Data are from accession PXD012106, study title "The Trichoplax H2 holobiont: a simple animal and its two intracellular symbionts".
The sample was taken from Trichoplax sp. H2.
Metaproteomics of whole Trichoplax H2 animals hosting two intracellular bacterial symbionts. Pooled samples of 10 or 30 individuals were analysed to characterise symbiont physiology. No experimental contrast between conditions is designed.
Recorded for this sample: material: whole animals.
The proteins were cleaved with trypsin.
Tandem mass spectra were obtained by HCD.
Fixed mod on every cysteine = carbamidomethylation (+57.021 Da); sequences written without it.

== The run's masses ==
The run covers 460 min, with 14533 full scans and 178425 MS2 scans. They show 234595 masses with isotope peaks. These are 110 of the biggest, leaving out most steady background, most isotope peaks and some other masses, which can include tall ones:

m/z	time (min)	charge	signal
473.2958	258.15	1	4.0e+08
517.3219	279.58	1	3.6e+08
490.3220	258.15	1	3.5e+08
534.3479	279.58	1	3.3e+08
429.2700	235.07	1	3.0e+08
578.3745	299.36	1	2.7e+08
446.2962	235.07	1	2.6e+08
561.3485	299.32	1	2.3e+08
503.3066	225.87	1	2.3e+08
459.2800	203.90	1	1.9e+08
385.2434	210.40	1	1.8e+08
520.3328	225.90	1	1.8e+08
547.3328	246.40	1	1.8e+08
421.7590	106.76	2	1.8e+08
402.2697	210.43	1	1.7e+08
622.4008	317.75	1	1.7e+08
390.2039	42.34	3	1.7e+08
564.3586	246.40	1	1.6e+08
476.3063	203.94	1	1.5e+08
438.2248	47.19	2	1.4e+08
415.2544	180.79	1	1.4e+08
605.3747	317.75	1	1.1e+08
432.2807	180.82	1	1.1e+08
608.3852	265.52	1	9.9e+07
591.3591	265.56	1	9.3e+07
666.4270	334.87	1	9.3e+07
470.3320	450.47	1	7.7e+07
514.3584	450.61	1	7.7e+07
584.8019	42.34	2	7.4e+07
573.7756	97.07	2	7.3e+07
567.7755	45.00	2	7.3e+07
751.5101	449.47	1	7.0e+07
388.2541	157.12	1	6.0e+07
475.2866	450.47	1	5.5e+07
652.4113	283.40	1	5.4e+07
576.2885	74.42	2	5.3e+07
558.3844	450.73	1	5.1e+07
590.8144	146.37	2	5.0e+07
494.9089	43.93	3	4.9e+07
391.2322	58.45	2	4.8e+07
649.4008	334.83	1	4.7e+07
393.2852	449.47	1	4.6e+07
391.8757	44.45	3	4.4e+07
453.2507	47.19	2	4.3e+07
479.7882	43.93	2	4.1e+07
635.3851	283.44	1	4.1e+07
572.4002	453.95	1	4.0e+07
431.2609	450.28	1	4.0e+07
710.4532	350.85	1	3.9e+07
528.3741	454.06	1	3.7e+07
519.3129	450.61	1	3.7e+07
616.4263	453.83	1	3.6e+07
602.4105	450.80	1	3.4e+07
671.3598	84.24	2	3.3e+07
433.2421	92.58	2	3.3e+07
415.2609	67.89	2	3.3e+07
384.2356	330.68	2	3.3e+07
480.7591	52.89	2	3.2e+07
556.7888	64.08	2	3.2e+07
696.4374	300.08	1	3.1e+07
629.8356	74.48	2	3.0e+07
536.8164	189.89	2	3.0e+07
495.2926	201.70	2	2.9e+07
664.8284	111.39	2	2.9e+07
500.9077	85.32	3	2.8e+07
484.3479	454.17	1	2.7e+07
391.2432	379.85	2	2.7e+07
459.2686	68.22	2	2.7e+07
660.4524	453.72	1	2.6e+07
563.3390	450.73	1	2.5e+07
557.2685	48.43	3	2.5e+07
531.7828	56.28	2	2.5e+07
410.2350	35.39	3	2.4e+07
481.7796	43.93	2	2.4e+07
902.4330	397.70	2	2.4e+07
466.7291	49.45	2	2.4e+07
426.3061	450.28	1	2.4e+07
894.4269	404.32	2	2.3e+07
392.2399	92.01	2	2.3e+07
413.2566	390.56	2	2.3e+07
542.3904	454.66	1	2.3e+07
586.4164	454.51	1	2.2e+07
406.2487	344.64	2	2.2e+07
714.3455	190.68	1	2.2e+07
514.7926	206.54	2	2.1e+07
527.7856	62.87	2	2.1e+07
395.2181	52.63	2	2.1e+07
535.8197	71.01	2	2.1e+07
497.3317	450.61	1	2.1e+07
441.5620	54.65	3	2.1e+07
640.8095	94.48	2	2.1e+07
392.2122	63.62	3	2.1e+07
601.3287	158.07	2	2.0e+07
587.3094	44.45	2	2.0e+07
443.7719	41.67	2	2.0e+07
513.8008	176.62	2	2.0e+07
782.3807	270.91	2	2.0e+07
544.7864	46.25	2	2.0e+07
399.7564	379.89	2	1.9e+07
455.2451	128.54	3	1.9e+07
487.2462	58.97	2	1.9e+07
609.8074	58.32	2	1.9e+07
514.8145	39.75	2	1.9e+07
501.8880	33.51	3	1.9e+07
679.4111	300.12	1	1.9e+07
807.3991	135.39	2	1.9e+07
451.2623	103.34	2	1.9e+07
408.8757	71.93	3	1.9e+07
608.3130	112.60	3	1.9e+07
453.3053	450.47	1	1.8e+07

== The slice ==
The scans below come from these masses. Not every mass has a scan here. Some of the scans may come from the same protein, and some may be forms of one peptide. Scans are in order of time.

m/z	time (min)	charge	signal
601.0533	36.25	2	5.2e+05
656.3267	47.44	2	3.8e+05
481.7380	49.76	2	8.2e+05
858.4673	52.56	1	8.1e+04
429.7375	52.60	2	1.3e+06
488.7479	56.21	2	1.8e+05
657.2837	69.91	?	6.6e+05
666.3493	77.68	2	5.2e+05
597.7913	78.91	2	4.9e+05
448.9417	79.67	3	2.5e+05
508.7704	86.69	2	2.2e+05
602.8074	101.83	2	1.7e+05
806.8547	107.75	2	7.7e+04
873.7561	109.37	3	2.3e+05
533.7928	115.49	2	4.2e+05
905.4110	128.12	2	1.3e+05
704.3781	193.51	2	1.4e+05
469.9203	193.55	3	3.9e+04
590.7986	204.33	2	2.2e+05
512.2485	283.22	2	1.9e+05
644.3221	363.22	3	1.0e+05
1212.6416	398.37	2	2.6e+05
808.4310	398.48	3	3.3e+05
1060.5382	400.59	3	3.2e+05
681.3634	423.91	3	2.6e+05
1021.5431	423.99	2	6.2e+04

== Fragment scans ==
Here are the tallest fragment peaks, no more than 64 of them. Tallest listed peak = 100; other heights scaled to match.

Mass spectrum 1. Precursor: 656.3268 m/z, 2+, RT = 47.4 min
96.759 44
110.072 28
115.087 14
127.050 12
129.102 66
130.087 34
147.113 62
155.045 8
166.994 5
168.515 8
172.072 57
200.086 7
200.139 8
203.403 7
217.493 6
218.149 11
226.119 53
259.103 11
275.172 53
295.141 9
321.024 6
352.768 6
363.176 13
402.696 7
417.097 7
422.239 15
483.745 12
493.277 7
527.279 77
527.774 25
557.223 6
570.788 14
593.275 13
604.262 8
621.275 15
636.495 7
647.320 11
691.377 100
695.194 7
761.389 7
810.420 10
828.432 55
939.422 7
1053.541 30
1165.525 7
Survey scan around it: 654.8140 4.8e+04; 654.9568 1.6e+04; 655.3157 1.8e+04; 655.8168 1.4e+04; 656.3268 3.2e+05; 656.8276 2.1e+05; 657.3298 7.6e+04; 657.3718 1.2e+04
Potential peptides:
  GNSPQHPTAFGAK, 0.99
Protein: P-type domain-containing protein (TRIADDRAFT_37758, B3RWC2, Trichoplax adhaerens)
Assigned peaks:
mz,ion
110.07,H immonium
129.10,y1-H2O
130.09,y1-NH3
147.11,y1
155.05,b2-NH3
172.07,b2
200.14,y2-H2O
218.15,y2
226.12,internal PQ
259.10,b3
275.17,y3
363.18,internal PQH
422.24,y4
493.28,y5
527.28,y10^2
570.79,y11^2
593.28,a6
621.28,b6
647.32,prec-H2O^2
691.38,y7
810.42,y8-H2O
828.43,y8
1053.54,y10
1165.53,b12

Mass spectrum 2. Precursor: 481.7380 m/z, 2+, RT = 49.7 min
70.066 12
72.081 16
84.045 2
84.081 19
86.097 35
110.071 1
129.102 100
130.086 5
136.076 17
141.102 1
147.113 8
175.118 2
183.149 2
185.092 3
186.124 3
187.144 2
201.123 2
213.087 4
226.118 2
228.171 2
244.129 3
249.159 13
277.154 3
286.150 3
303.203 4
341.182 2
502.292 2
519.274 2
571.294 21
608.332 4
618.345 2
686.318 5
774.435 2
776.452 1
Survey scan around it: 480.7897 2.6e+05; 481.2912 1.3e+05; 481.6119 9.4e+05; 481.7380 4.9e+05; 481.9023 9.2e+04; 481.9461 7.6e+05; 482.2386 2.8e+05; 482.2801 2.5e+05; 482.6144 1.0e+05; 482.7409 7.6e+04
Potential peptides:
  IYDPNNAR, 0.90
Protein: P-type domain-containing protein (TRIADDRAFT_37758, B3RWC2, Trichoplax adhaerens)
Assigned peaks:
mz,ion
70.07,P immonium
86.10,L/I immonium
136.08,Y immonium
175.12,y1
249.16,a2
277.15,b2
286.15,y5^2
571.29,y5
686.32,y6
Probable co-eluting peptide: VKPDKTGVVTDGVK, charge 3, m/z 481.61; its peaks: y1 147.11, b2 228.17, y3 303.20, y5 519.27, y6 618.35, y8 774.44

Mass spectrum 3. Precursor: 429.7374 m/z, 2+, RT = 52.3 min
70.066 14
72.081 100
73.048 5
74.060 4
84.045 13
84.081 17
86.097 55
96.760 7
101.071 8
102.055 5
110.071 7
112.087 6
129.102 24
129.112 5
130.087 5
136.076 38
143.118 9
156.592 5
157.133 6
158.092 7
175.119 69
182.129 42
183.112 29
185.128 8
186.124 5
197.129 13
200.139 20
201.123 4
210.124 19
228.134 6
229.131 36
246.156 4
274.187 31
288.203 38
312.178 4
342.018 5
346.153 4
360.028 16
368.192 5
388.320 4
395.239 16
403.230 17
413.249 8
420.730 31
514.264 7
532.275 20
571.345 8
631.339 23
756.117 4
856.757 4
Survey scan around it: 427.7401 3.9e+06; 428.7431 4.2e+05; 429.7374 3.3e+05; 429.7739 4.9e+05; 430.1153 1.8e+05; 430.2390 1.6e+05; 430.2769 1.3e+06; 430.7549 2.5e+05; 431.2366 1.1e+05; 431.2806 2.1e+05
Potential peptides:
  QVVEEVR, 0.99
Protein: P-type domain-containing protein (TRIADDRAFT_37758, B3RWC2, Trichoplax adhaerens)
Assigned peaks:
mz,ion
72.08,V immonium
84.05,E-H2O immonium
101.07,a1
102.06,E immonium
112.09,R-NH3 immonium
129.11,R immonium
158.09,y1-NH3
175.12,y1
200.14,a2
210.12,b2-H2O
228.13,b2
274.19,y2
403.23,y3
420.73,prec-H2O^2
514.26,y4-H2O
532.28,y4
631.34,y5

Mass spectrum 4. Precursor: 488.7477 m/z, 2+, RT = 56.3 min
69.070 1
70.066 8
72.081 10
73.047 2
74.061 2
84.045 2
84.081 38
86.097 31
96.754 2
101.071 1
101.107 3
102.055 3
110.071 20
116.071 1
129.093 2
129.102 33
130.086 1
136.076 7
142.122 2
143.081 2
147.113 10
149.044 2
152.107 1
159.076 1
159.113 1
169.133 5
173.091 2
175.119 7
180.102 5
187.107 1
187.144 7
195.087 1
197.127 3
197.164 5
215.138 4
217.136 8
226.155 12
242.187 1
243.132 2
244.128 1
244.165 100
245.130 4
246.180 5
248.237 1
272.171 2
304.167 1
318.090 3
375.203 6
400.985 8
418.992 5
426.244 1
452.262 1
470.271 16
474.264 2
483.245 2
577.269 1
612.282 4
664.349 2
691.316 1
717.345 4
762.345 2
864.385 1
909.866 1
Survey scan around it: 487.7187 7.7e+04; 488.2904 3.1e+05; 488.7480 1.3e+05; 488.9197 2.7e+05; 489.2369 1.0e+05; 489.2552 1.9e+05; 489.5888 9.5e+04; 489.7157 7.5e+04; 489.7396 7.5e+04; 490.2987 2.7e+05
Potential peptides:
  LTAGCVAER, 0.99
Protein: Serine/threonine-protein kinase receptor (TRIADDRAFT_3190, B3S8I8, Trichoplax adhaerens)
Assigned peaks:
mz,ion
72.08,V immonium
74.06,T immonium
84.05,E-H2O immonium
86.10,L/I immonium
102.06,E immonium
175.12,y1
187.14,a2
197.13,b2-H2O
215.14,b2
304.17,y2
375.20,y3
474.26,y4
691.32,y6
762.35,y7

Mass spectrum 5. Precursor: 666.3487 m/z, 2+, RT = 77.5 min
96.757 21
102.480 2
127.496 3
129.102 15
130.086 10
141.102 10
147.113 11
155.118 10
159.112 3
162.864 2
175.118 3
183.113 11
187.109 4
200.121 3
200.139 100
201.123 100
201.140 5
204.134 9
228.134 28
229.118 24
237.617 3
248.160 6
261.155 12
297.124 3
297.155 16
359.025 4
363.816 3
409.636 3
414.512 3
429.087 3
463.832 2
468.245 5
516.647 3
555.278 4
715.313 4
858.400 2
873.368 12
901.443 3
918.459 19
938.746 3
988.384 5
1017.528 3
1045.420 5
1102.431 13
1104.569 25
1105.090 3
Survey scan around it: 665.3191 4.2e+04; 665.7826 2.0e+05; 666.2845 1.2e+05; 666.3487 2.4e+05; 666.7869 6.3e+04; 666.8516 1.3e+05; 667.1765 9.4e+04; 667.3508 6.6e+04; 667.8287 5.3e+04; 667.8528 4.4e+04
Potential peptides:
  NISVSNQTNLNK, 0.90
Protein: Inositol-1-monophosphatase (TRIADDRAFT_52515, B3RIZ8, Trichoplax adhaerens)
Assigned peaks:
mz,ion
129.10,y1-H2O
130.09,y1-NH3
147.11,y1
159.11,internal SV-CO
183.11,internal IS-H2O
187.11,internal SV
200.14,a2
201.12,internal IS
228.13,b2
261.16,y2
297.16,b3-H2O
901.44,y8-NH3
918.46,y8
1017.53,y9
1104.57,y10

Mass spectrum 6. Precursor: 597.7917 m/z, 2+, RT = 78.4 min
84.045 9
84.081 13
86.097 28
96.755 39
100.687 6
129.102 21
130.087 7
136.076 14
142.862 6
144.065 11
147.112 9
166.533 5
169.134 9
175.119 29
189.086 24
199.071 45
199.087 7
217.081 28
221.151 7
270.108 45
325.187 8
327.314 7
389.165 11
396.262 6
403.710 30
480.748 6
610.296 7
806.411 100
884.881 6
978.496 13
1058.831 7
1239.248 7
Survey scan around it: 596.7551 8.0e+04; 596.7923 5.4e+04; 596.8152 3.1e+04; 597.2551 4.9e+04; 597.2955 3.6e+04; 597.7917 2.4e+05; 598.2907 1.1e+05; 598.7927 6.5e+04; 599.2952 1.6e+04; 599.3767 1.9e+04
Potential peptides:
  DTATPVQYGSR, 0.90
Protein: P-type domain-containing protein (TRIADDRAFT_37758, B3RWC2, Trichoplax adhaerens)
Assigned peaks:
mz,ion
84.05,Q-NH3 immonium
136.08,Y immonium
175.12,y1
189.09,a2
199.07,b2-H2O
217.08,b2
270.11,b3-H2O
325.19,internal PVQ
389.17,b4
403.71,y7^2
480.75,y9-H2O^2
610.30,y5
806.41,y7
978.50,y9

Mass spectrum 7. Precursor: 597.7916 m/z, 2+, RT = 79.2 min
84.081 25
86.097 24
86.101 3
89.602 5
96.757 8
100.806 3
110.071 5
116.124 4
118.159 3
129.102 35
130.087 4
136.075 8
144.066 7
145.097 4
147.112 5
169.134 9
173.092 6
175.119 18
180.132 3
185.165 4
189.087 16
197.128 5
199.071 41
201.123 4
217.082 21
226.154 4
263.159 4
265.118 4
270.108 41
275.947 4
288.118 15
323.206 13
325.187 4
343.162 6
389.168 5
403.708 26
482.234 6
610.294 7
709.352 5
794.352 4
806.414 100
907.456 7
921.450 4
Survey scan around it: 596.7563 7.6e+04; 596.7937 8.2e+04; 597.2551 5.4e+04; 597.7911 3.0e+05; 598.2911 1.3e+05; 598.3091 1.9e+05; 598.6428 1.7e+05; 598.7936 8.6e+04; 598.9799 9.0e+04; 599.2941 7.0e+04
The same precursor as scan 6. The peaks in common include scan 6's b2, b4, y1, y5, y7 and y7^2.
Potential peptides:
  DTATPVQYGSR, 0.99
Protein: P-type domain-containing protein (TRIADDRAFT_37758, B3RWC2, Trichoplax adhaerens)
Assigned peaks:
mz,ion
136.08,Y immonium
145.10,internal TA-CO
169.13,internal PV-CO
173.09,internal TA
175.12,y1
189.09,a2
197.13,internal PV
199.07,b2-H2O
217.08,b2
270.11,b3-H2O
288.12,b3
325.19,internal PVQ
389.17,b4
403.71,y7^2
482.23,y4
610.29,y5
709.35,y6
806.41,y7
907.46,y8

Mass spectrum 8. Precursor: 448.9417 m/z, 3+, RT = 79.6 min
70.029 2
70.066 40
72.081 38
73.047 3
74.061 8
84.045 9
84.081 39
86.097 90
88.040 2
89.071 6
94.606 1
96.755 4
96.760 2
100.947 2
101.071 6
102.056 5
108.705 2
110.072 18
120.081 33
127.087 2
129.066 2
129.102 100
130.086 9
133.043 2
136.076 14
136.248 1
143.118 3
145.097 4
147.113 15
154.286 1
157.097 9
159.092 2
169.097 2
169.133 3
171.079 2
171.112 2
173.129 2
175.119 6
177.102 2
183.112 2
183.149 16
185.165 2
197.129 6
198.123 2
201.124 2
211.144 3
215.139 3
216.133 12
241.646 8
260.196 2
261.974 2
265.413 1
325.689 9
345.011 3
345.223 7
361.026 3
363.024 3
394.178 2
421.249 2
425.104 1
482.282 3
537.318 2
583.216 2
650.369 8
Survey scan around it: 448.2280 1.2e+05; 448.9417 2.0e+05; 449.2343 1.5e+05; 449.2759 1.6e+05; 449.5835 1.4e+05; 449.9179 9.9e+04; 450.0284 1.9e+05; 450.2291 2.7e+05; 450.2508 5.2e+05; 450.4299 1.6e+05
Potential peptides:
  GVISKPIPAHGIR, 0.70
  something unlisted, 0.30
Protein: Inositol-1-monophosphatase (TRIADDRAFT_52515, B3RIZ8, Trichoplax adhaerens), if the peptide is right
Assigned peaks:
mz,ion
70.07,P immonium
72.08,V immonium
84.08,K-NH3 immonium
86.10,L/I immonium
110.07,H immonium
129.10,a2
143.12,internal GI-CO
157.10,b2
169.10,internal PA
171.11,internal GI
173.13,internal IS-CO
175.12,y1
183.11,internal IS-H2O
183.15,internal PI-CO
198.12,internal SK-H2O
201.12,internal IS
211.14,internal PI
216.13,internal SK
241.65,y4^2
325.69,y6^2
345.22,y3
482.28,y4
650.37,y6

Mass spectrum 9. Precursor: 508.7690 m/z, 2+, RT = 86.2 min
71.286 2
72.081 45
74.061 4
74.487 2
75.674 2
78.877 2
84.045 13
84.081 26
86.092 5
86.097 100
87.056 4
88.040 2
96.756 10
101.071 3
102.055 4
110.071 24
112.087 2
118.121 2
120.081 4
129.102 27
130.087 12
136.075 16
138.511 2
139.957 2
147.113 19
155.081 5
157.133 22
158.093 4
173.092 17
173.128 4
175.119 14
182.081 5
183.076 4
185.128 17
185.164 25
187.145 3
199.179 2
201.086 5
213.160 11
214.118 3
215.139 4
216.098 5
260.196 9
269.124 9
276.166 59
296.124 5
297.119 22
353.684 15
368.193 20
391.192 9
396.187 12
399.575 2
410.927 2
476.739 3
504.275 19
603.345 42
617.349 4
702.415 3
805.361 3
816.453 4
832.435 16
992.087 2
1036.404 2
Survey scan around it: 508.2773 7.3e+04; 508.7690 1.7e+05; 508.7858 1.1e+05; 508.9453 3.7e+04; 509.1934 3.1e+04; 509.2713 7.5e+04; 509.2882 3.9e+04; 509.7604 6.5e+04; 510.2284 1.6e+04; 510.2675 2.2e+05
Potential peptides:
  EAGGVVIDTR, 0.90
Protein: Inositol-1-monophosphatase (TRIADDRAFT_52515, B3RIZ8, Trichoplax adhaerens)
Assigned peaks:
mz,ion
72.08,V immonium
74.06,T immonium
84.05,E-H2O immonium
86.10,L/I immonium
88.04,D immonium
102.06,a1
112.09,R-NH3 immonium
158.09,y1-NH3
173.09,a2
175.12,y1
183.08,b2-H2O
185.16,internal VI-CO
201.09,b2
213.16,internal VI
214.12,internal GGV
276.17,y2
297.12,b4-H2O
391.19,y3
396.19,b5-H2O
504.28,y4
603.35,y5
702.42,y6
816.45,y8

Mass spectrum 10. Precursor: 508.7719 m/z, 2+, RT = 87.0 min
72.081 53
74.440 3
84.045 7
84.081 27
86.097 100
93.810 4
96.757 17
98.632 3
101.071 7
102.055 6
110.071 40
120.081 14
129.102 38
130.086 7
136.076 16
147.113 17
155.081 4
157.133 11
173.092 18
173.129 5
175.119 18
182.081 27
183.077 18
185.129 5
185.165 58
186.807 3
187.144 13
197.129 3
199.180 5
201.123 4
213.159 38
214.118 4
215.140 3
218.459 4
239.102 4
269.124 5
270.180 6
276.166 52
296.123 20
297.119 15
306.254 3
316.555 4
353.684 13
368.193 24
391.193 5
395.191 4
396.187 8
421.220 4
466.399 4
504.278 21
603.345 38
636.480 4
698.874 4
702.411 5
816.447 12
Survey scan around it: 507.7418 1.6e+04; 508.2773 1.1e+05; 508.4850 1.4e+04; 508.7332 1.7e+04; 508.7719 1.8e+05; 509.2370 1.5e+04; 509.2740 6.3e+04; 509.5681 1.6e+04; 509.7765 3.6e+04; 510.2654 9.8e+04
Same precursor as scan 9. Recurring here: that scan's y1, y2, y3, y4, y5, y6 and y8.
Potential peptides:
  EAGGVVIDTR, 0.99
Protein: Inositol-1-monophosphatase (TRIADDRAFT_52515, B3RIZ8, Trichoplax adhaerens)
Assigned peaks:
mz,ion
72.08,V immonium
84.05,E-H2O immonium
86.10,L/I immonium
102.06,a1
173.09,a2
175.12,y1
183.08,b2-H2O
185.17,internal VI-CO
213.16,internal VI
214.12,internal GGV
276.17,y2
297.12,b4-H2O
391.19,y3
396.19,b5-H2O
504.28,y4
603.35,y5
702.41,y6
816.45,y8

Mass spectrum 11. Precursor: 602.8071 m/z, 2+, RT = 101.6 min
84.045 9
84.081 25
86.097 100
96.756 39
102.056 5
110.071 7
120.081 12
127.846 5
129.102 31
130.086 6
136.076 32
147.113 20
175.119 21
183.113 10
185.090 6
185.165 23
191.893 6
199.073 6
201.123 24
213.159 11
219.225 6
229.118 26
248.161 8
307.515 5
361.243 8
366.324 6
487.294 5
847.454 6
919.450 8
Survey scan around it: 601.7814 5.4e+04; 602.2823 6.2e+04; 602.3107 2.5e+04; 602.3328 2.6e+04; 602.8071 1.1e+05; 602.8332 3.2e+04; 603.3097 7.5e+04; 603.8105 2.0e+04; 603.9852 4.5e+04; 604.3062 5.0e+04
Potential peptides:
  LDENSDGIITK, 0.90
Protein: EF-hand domain-containing protein (TRIADDRAFT_57497, B3RZL2, Trichoplax adhaerens)
Assigned peaks:
mz,ion
84.05,E-H2O immonium
84.08,K-NH3 immonium
86.10,L/I immonium
102.06,E immonium
129.10,y1-H2O
130.09,y1-NH3
147.11,y1
201.12,a2
229.12,b2
248.16,y2
361.24,y3
847.45,y8

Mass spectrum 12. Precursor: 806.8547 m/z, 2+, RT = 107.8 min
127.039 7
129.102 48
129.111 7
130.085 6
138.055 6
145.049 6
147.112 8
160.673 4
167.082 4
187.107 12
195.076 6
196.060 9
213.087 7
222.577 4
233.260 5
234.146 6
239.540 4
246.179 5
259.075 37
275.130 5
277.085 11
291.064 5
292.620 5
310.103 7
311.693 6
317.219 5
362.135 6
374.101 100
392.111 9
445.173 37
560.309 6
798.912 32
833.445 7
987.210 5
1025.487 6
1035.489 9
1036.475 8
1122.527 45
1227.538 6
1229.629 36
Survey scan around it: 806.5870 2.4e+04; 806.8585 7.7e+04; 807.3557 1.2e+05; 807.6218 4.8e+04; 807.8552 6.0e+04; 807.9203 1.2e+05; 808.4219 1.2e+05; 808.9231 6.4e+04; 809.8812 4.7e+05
Potential peptides: unassigned

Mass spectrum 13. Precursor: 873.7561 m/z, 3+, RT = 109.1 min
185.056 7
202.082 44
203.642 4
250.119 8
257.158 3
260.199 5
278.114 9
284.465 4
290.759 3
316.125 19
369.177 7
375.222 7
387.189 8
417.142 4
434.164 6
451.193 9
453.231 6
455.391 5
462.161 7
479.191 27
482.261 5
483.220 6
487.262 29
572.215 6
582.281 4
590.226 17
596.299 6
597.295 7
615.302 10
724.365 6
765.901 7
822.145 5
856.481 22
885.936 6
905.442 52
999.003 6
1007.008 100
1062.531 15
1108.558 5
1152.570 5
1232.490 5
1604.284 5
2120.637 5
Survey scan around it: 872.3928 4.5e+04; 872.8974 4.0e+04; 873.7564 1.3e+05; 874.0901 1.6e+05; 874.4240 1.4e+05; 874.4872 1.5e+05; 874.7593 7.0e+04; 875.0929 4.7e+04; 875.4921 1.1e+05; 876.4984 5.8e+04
Potential peptides:
  SNNYQPQQEIQQQKPSYAPTNR, 0.90
Protein: Replication factor-A protein 1 N-terminal domain-containing protein (TRIADDRAFT_62772, B3SEU1, Trichoplax adhaerens)
Assigned peaks:
mz,ion
185.06,b2-NH3
202.08,b2
250.12,internal NY-CO
278.11,internal NY
316.13,b3
451.19,a4
453.23,y8^2
462.16,b4-NH3
479.19,b4
483.22,internal PQQE
487.26,y4
590.23,b5-NH3
596.30,internal PQQEI
724.37,internal PQQEIQ
765.90,y13^2
885.94,y15-NH3^2
905.44,y8
1007.01,y17^2
1062.53,y18-NH3^2
1152.57,y19^2

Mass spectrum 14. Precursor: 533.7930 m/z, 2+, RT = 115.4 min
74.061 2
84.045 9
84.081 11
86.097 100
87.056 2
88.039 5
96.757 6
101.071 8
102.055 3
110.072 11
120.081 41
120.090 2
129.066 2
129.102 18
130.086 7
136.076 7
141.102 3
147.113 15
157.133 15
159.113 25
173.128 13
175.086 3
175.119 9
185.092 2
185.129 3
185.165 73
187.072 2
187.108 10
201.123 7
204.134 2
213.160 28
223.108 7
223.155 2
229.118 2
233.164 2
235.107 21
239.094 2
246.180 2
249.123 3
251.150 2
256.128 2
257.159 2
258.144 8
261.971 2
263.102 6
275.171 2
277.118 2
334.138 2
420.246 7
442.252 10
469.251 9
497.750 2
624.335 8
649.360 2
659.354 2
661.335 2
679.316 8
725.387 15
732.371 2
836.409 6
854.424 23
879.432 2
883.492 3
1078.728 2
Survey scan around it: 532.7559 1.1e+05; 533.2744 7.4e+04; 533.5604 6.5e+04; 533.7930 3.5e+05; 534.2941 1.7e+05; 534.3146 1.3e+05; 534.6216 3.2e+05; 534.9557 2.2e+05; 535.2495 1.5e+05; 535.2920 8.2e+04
Potential peptides:
  LVETGFSSVK, 0.99
Protein: TCTP domain-containing protein (TRIADDRAFT_20959, B3RMQ5, Trichoplax adhaerens)
Assigned peaks:
mz,ion
74.06,T immonium
84.05,E-H2O immonium
84.08,K-NH3 immonium
86.10,L/I immonium
102.06,E immonium
120.08,F immonium
129.10,y1-H2O
130.09,y1-NH3
147.11,y1
159.11,internal SV-CO
185.17,a2
187.11,internal SV
201.12,internal VE-CO
213.16,b2
229.12,internal VE
235.11,internal FS
246.18,y2
420.25,y4
624.34,y6
725.39,y7
836.41,y8-H2O
854.42,y8

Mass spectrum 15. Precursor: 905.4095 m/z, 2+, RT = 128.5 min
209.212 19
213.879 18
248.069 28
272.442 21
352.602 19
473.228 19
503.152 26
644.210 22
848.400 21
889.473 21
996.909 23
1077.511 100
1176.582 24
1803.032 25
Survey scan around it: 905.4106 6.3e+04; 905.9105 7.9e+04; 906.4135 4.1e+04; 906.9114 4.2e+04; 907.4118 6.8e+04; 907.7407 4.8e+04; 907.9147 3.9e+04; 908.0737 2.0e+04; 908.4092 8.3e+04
Potential peptides:
  SCSADLVTQTDQEVEK, 0.90
Protein: Inositol-1-monophosphatase (TRIADDRAFT_52515, B3RIZ8, Trichoplax adhaerens)
Assigned peaks:
mz,ion
248.07,b2
503.15,b5-H2O
848.40,y7
1077.51,y9
1176.58,y10

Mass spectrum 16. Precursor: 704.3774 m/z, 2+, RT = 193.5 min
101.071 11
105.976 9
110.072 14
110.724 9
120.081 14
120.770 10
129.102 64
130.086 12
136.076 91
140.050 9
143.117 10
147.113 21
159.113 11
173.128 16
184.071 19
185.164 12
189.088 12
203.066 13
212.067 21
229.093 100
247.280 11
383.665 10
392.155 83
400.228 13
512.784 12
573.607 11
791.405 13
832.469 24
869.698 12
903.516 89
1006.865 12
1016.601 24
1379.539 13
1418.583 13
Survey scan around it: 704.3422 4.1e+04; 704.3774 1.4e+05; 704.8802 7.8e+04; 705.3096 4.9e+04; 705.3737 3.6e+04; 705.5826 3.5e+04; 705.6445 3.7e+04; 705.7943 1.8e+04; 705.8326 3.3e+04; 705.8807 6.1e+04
Potential peptides:
  NNYIAATTLGEIK, 0.90
Protein: P-type domain-containing protein (TRIADDRAFT_37758, B3RWC2, Trichoplax adhaerens)
Assigned peaks:
mz,ion
129.10,y1-H2O
130.09,y1-NH3
136.08,Y immonium
147.11,y1
212.07,b2-NH3
229.09,b2
392.16,b3
832.47,y8
903.52,y9
1016.60,y10

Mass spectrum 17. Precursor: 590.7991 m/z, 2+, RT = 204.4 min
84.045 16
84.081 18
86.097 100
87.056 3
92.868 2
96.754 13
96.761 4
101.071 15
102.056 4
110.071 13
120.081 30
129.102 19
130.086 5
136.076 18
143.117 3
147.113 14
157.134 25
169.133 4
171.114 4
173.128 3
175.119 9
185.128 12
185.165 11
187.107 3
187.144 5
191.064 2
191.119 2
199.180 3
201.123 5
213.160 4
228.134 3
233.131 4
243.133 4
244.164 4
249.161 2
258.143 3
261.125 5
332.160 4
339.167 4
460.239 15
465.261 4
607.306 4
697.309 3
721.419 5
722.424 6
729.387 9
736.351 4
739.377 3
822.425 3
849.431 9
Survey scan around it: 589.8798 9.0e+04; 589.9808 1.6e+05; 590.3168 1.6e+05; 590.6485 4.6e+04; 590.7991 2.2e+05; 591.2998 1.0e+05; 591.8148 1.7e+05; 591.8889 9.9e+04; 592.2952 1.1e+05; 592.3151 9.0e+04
Potential peptides:
  ALM[Oxidation]LEFPTDK, 0.99
Protein: P-type domain-containing protein (TRIADDRAFT_37758, B3RWC2, Trichoplax adhaerens)
Assigned peaks:
mz,ion
84.05,E-H2O immonium
84.08,K-NH3 immonium
86.10,L/I immonium
102.06,E immonium
120.08,F immonium
129.10,y1-H2O
130.09,y1-NH3
147.11,y1
157.13,a2
185.13,b2
233.13,internal LM[Oxidation]-CO
243.13,internal LE
261.13,internal LM[Oxidation]
332.16,b3
460.24,y4
607.31,y5
736.35,y6
849.43,y7

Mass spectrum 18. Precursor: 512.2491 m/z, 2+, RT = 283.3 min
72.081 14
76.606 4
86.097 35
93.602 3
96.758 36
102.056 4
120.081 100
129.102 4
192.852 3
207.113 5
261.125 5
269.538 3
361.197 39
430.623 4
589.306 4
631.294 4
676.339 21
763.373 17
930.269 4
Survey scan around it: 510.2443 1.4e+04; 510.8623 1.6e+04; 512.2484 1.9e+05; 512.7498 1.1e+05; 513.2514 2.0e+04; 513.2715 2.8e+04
Potential peptides:
  [Acetyl]-AFSSIDWR, 0.99
Protein: ER membrane protein complex subunit 2 (TRIADDRAFT_28044, B3S1Y5, Trichoplax adhaerens)
Assigned peaks:
mz,ion
86.10,L/I immonium
120.08,F immonium
261.13,b2
361.20,y2
589.31,y4
676.34,y5
763.37,y6

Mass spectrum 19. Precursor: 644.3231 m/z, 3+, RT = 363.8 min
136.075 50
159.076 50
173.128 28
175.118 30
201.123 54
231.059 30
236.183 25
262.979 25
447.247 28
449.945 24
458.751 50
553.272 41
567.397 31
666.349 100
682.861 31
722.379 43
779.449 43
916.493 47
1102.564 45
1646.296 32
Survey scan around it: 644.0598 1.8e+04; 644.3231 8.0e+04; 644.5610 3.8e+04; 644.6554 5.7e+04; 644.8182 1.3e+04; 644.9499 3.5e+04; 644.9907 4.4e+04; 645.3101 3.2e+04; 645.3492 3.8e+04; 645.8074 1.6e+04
Potential peptides:
  ASDDVVELGEHLITNYR, 0.99
Protein: ER membrane protein complex subunit 2 (TRIADDRAFT_28044, B3S1Y5, Trichoplax adhaerens)
Assigned peaks:
mz,ion
136.08,Y immonium
159.08,b2
175.12,y1
231.06,internal DD
458.75,y7^2
553.27,y4
666.35,y5
722.38,y12^2
779.45,y6
916.49,y7
1102.56,y9

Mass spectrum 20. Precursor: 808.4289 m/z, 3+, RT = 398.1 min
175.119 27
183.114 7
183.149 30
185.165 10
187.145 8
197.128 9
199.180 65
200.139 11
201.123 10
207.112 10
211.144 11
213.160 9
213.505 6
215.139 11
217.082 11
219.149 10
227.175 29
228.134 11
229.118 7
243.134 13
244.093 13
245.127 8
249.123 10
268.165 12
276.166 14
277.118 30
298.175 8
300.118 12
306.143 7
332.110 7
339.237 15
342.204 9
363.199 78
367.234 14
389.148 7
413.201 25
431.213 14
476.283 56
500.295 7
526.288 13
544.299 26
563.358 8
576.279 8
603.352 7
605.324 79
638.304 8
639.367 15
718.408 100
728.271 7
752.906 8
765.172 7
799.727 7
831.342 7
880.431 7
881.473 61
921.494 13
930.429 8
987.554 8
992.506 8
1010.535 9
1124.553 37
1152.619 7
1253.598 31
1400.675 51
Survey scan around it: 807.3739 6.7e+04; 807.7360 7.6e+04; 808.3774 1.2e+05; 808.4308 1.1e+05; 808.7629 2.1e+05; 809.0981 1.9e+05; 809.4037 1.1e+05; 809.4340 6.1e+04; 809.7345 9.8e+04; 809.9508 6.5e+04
Potential peptides:
  IIDTTLGPLVFEDQYLELSTR, 0.99
Protein: P-type domain-containing protein (TRIADDRAFT_37758, B3RWC2, Trichoplax adhaerens)
Assigned peaks:
mz,ion
175.12,y1
183.11,internal LS-H2O
183.15,internal PL-CO
185.17,internal LV-CO
187.15,internal TL-CO
197.13,internal TL-H2O
199.18,a2
201.12,internal LS
211.14,internal PL
213.16,internal LV
215.14,internal TL
217.08,internal DT
227.18,b2
229.12,internal ID
243.13,internal LE
244.09,internal DQ
249.12,internal FE-CO
268.17,internal LGP
276.17,y2
277.12,internal FE
342.20,b3
363.20,y3
367.23,internal GPLV
431.21,internal IDTT
476.28,y4
526.29,b5-H2O
544.30,b5
605.32,y5
639.37,b6-H2O
718.41,y6
881.47,y7
992.51,y8-NH3
1124.55,y9
1253.60,y10
1400.68,y11

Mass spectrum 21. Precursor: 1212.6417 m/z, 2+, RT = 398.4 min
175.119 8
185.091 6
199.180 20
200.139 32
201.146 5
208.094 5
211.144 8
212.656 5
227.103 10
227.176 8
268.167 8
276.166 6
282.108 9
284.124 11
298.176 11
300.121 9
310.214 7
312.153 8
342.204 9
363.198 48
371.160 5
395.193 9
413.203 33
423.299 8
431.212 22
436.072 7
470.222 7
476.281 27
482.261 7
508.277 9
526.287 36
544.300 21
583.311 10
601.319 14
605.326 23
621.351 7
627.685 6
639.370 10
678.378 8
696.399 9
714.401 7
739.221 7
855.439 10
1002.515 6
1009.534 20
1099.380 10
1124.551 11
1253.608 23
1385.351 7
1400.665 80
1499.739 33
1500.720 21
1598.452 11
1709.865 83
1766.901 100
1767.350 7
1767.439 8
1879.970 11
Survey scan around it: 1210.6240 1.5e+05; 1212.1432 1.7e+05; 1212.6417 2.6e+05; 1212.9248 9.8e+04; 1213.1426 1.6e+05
Potential peptides:
  IIDTTLGPLVFEDQYLELSTR selected as M+1, 0.99
Protein: P-type domain-containing protein (TRIADDRAFT_37758, B3RWC2, Trichoplax adhaerens)
Assigned peaks:
mz,ion
175.12,y1
199.18,a2
211.14,internal PL
227.18,b2
268.17,internal LGP
276.17,y2
310.21,internal PLV
342.20,b3
363.20,y3
431.21,internal IDTT
476.28,y4
526.29,b5-H2O
544.30,b5
605.33,y5
639.37,b6-H2O
696.40,b7-H2O
714.40,b7
855.44,y14^2
1009.53,y8
1124.55,y9
1253.61,y10
1400.67,y11
1499.74,y12
1709.87,y14
1766.90,y15
1879.97,y16

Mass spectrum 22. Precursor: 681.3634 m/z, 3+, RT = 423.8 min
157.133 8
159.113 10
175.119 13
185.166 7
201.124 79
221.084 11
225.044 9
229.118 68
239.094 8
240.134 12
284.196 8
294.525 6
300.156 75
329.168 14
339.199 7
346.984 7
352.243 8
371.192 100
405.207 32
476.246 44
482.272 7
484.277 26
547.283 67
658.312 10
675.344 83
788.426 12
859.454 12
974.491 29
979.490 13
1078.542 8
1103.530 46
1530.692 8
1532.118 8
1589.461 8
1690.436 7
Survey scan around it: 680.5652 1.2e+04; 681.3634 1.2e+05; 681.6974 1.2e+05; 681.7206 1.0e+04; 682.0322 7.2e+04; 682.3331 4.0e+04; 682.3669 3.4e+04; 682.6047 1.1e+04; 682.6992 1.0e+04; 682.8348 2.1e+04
Potential peptides:
  DLAAIVGLSVEDAIQAATER, 0.99
Protein: CSN8/PSMD8/EIF3K domain-containing protein (TRIADDRAFT_63749, B3RRY7, Trichoplax adhaerens)
Assigned peaks:
mz,ion
175.12,y1
201.12,a2
229.12,b2
284.20,internal AIV
300.16,b3
329.17,y6-H2O^2
371.19,b4
405.21,y3
476.25,y4
484.28,b5
547.28,y5
658.31,y6-NH3
675.34,y6
788.43,y7
974.49,y9
1103.53,y10

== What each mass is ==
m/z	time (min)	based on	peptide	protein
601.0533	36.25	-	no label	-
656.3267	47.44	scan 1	GNSPQHPTAFGAK	P-type domain-containing protein (B3RWC2)
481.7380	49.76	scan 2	IYDPNNAR	P-type domain-containing protein (B3RWC2)
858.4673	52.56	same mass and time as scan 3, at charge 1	QVVEEVR	P-type domain-containing protein (B3RWC2)
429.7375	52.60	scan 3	QVVEEVR	P-type domain-containing protein (B3RWC2)
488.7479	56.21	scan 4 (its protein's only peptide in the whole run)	LTAGCVAER	Serine/threonine-protein kinase receptor (B3S8I8) (rests on one peptide)
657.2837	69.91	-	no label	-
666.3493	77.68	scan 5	NISVSNQTNLNK	Inositol-1-monophosphatase (B3RIZ8)
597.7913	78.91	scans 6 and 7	DTATPVQYGSR	P-type domain-containing protein (B3RWC2)
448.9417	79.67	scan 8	GVISKPIPAHGIR (uncertain)	Inositol-1-monophosphatase (B3RIZ8), if the peptide is right
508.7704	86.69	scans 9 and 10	EAGGVVIDTR	Inositol-1-monophosphatase (B3RIZ8)
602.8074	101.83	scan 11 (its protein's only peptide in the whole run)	LDENSDGIITK	EF-hand domain-containing protein (B3RZL2) (rests on one peptide)
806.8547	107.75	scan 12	no label	-
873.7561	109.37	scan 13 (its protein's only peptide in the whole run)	SNNYQPQQEIQQQKPSYAPTNR	Replication factor-A protein 1 N-terminal domain-containing protein (B3SEU1) (rests on one peptide)
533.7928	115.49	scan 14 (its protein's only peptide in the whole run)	LVETGFSSVK	TCTP domain-containing protein (B3RMQ5) (rests on one peptide)
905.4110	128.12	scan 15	SCSADLVTQTDQEVEK	Inositol-1-monophosphatase (B3RIZ8)
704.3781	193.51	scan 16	NNYIAATTLGEIK	P-type domain-containing protein (B3RWC2)
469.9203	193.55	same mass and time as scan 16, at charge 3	NNYIAATTLGEIK	P-type domain-containing protein (B3RWC2)
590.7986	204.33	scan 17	ALM[Oxidation]LEFPTDK	P-type domain-containing protein (B3RWC2)
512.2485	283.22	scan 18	[Acetyl]-AFSSIDWR	ER membrane protein complex subunit 2 (B3S1Y5)
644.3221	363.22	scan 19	ASDDVVELGEHLITNYR	ER membrane protein complex subunit 2 (B3S1Y5)
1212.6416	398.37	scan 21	IIDTTLGPLVFEDQYLELSTR selected as M+1	P-type domain-containing protein (B3RWC2)
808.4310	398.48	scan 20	IIDTTLGPLVFEDQYLELSTR	P-type domain-containing protein (B3RWC2)
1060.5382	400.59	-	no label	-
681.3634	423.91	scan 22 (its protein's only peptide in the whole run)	DLAAIVGLSVEDAIQAATER	CSN8/PSMD8/EIF3K domain-containing protein (B3RRY7) (rests on one peptide)
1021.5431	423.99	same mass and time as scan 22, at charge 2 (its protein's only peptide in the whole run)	DLAAIVGLSVEDAIQAATER	CSN8/PSMD8/EIF3K domain-containing protein (B3RRY7) (rests on one peptide)

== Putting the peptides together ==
- Scans 1, 2, 3, 6, 7, 16, 17, 20 and 21: 7 peptides of P-type domain-containing protein (TRIADDRAFT_37758, B3RWC2, Trichoplax adhaerens). These scans cover residues 220-240, 378-384, 672-684, 869-881, 1002-1012, 1032-1039 and 1583-1592 of its 1779 residues.
- Scans 5, 9, 10 and 15: 3 peptides of Inositol-1-monophosphatase (TRIADDRAFT_52515, B3RIZ8, Trichoplax adhaerens). These scans cover residues 36-51, 144-155 and 231-240 of its 277 residues. Scan 8 may belong here too.
- Scans 18 and 19: 2 peptides of ER membrane protein complex subunit 2 (TRIADDRAFT_28044, B3S1Y5, Trichoplax adhaerens). These scans cover residues 2-9 and 25-41 of its 279 residues.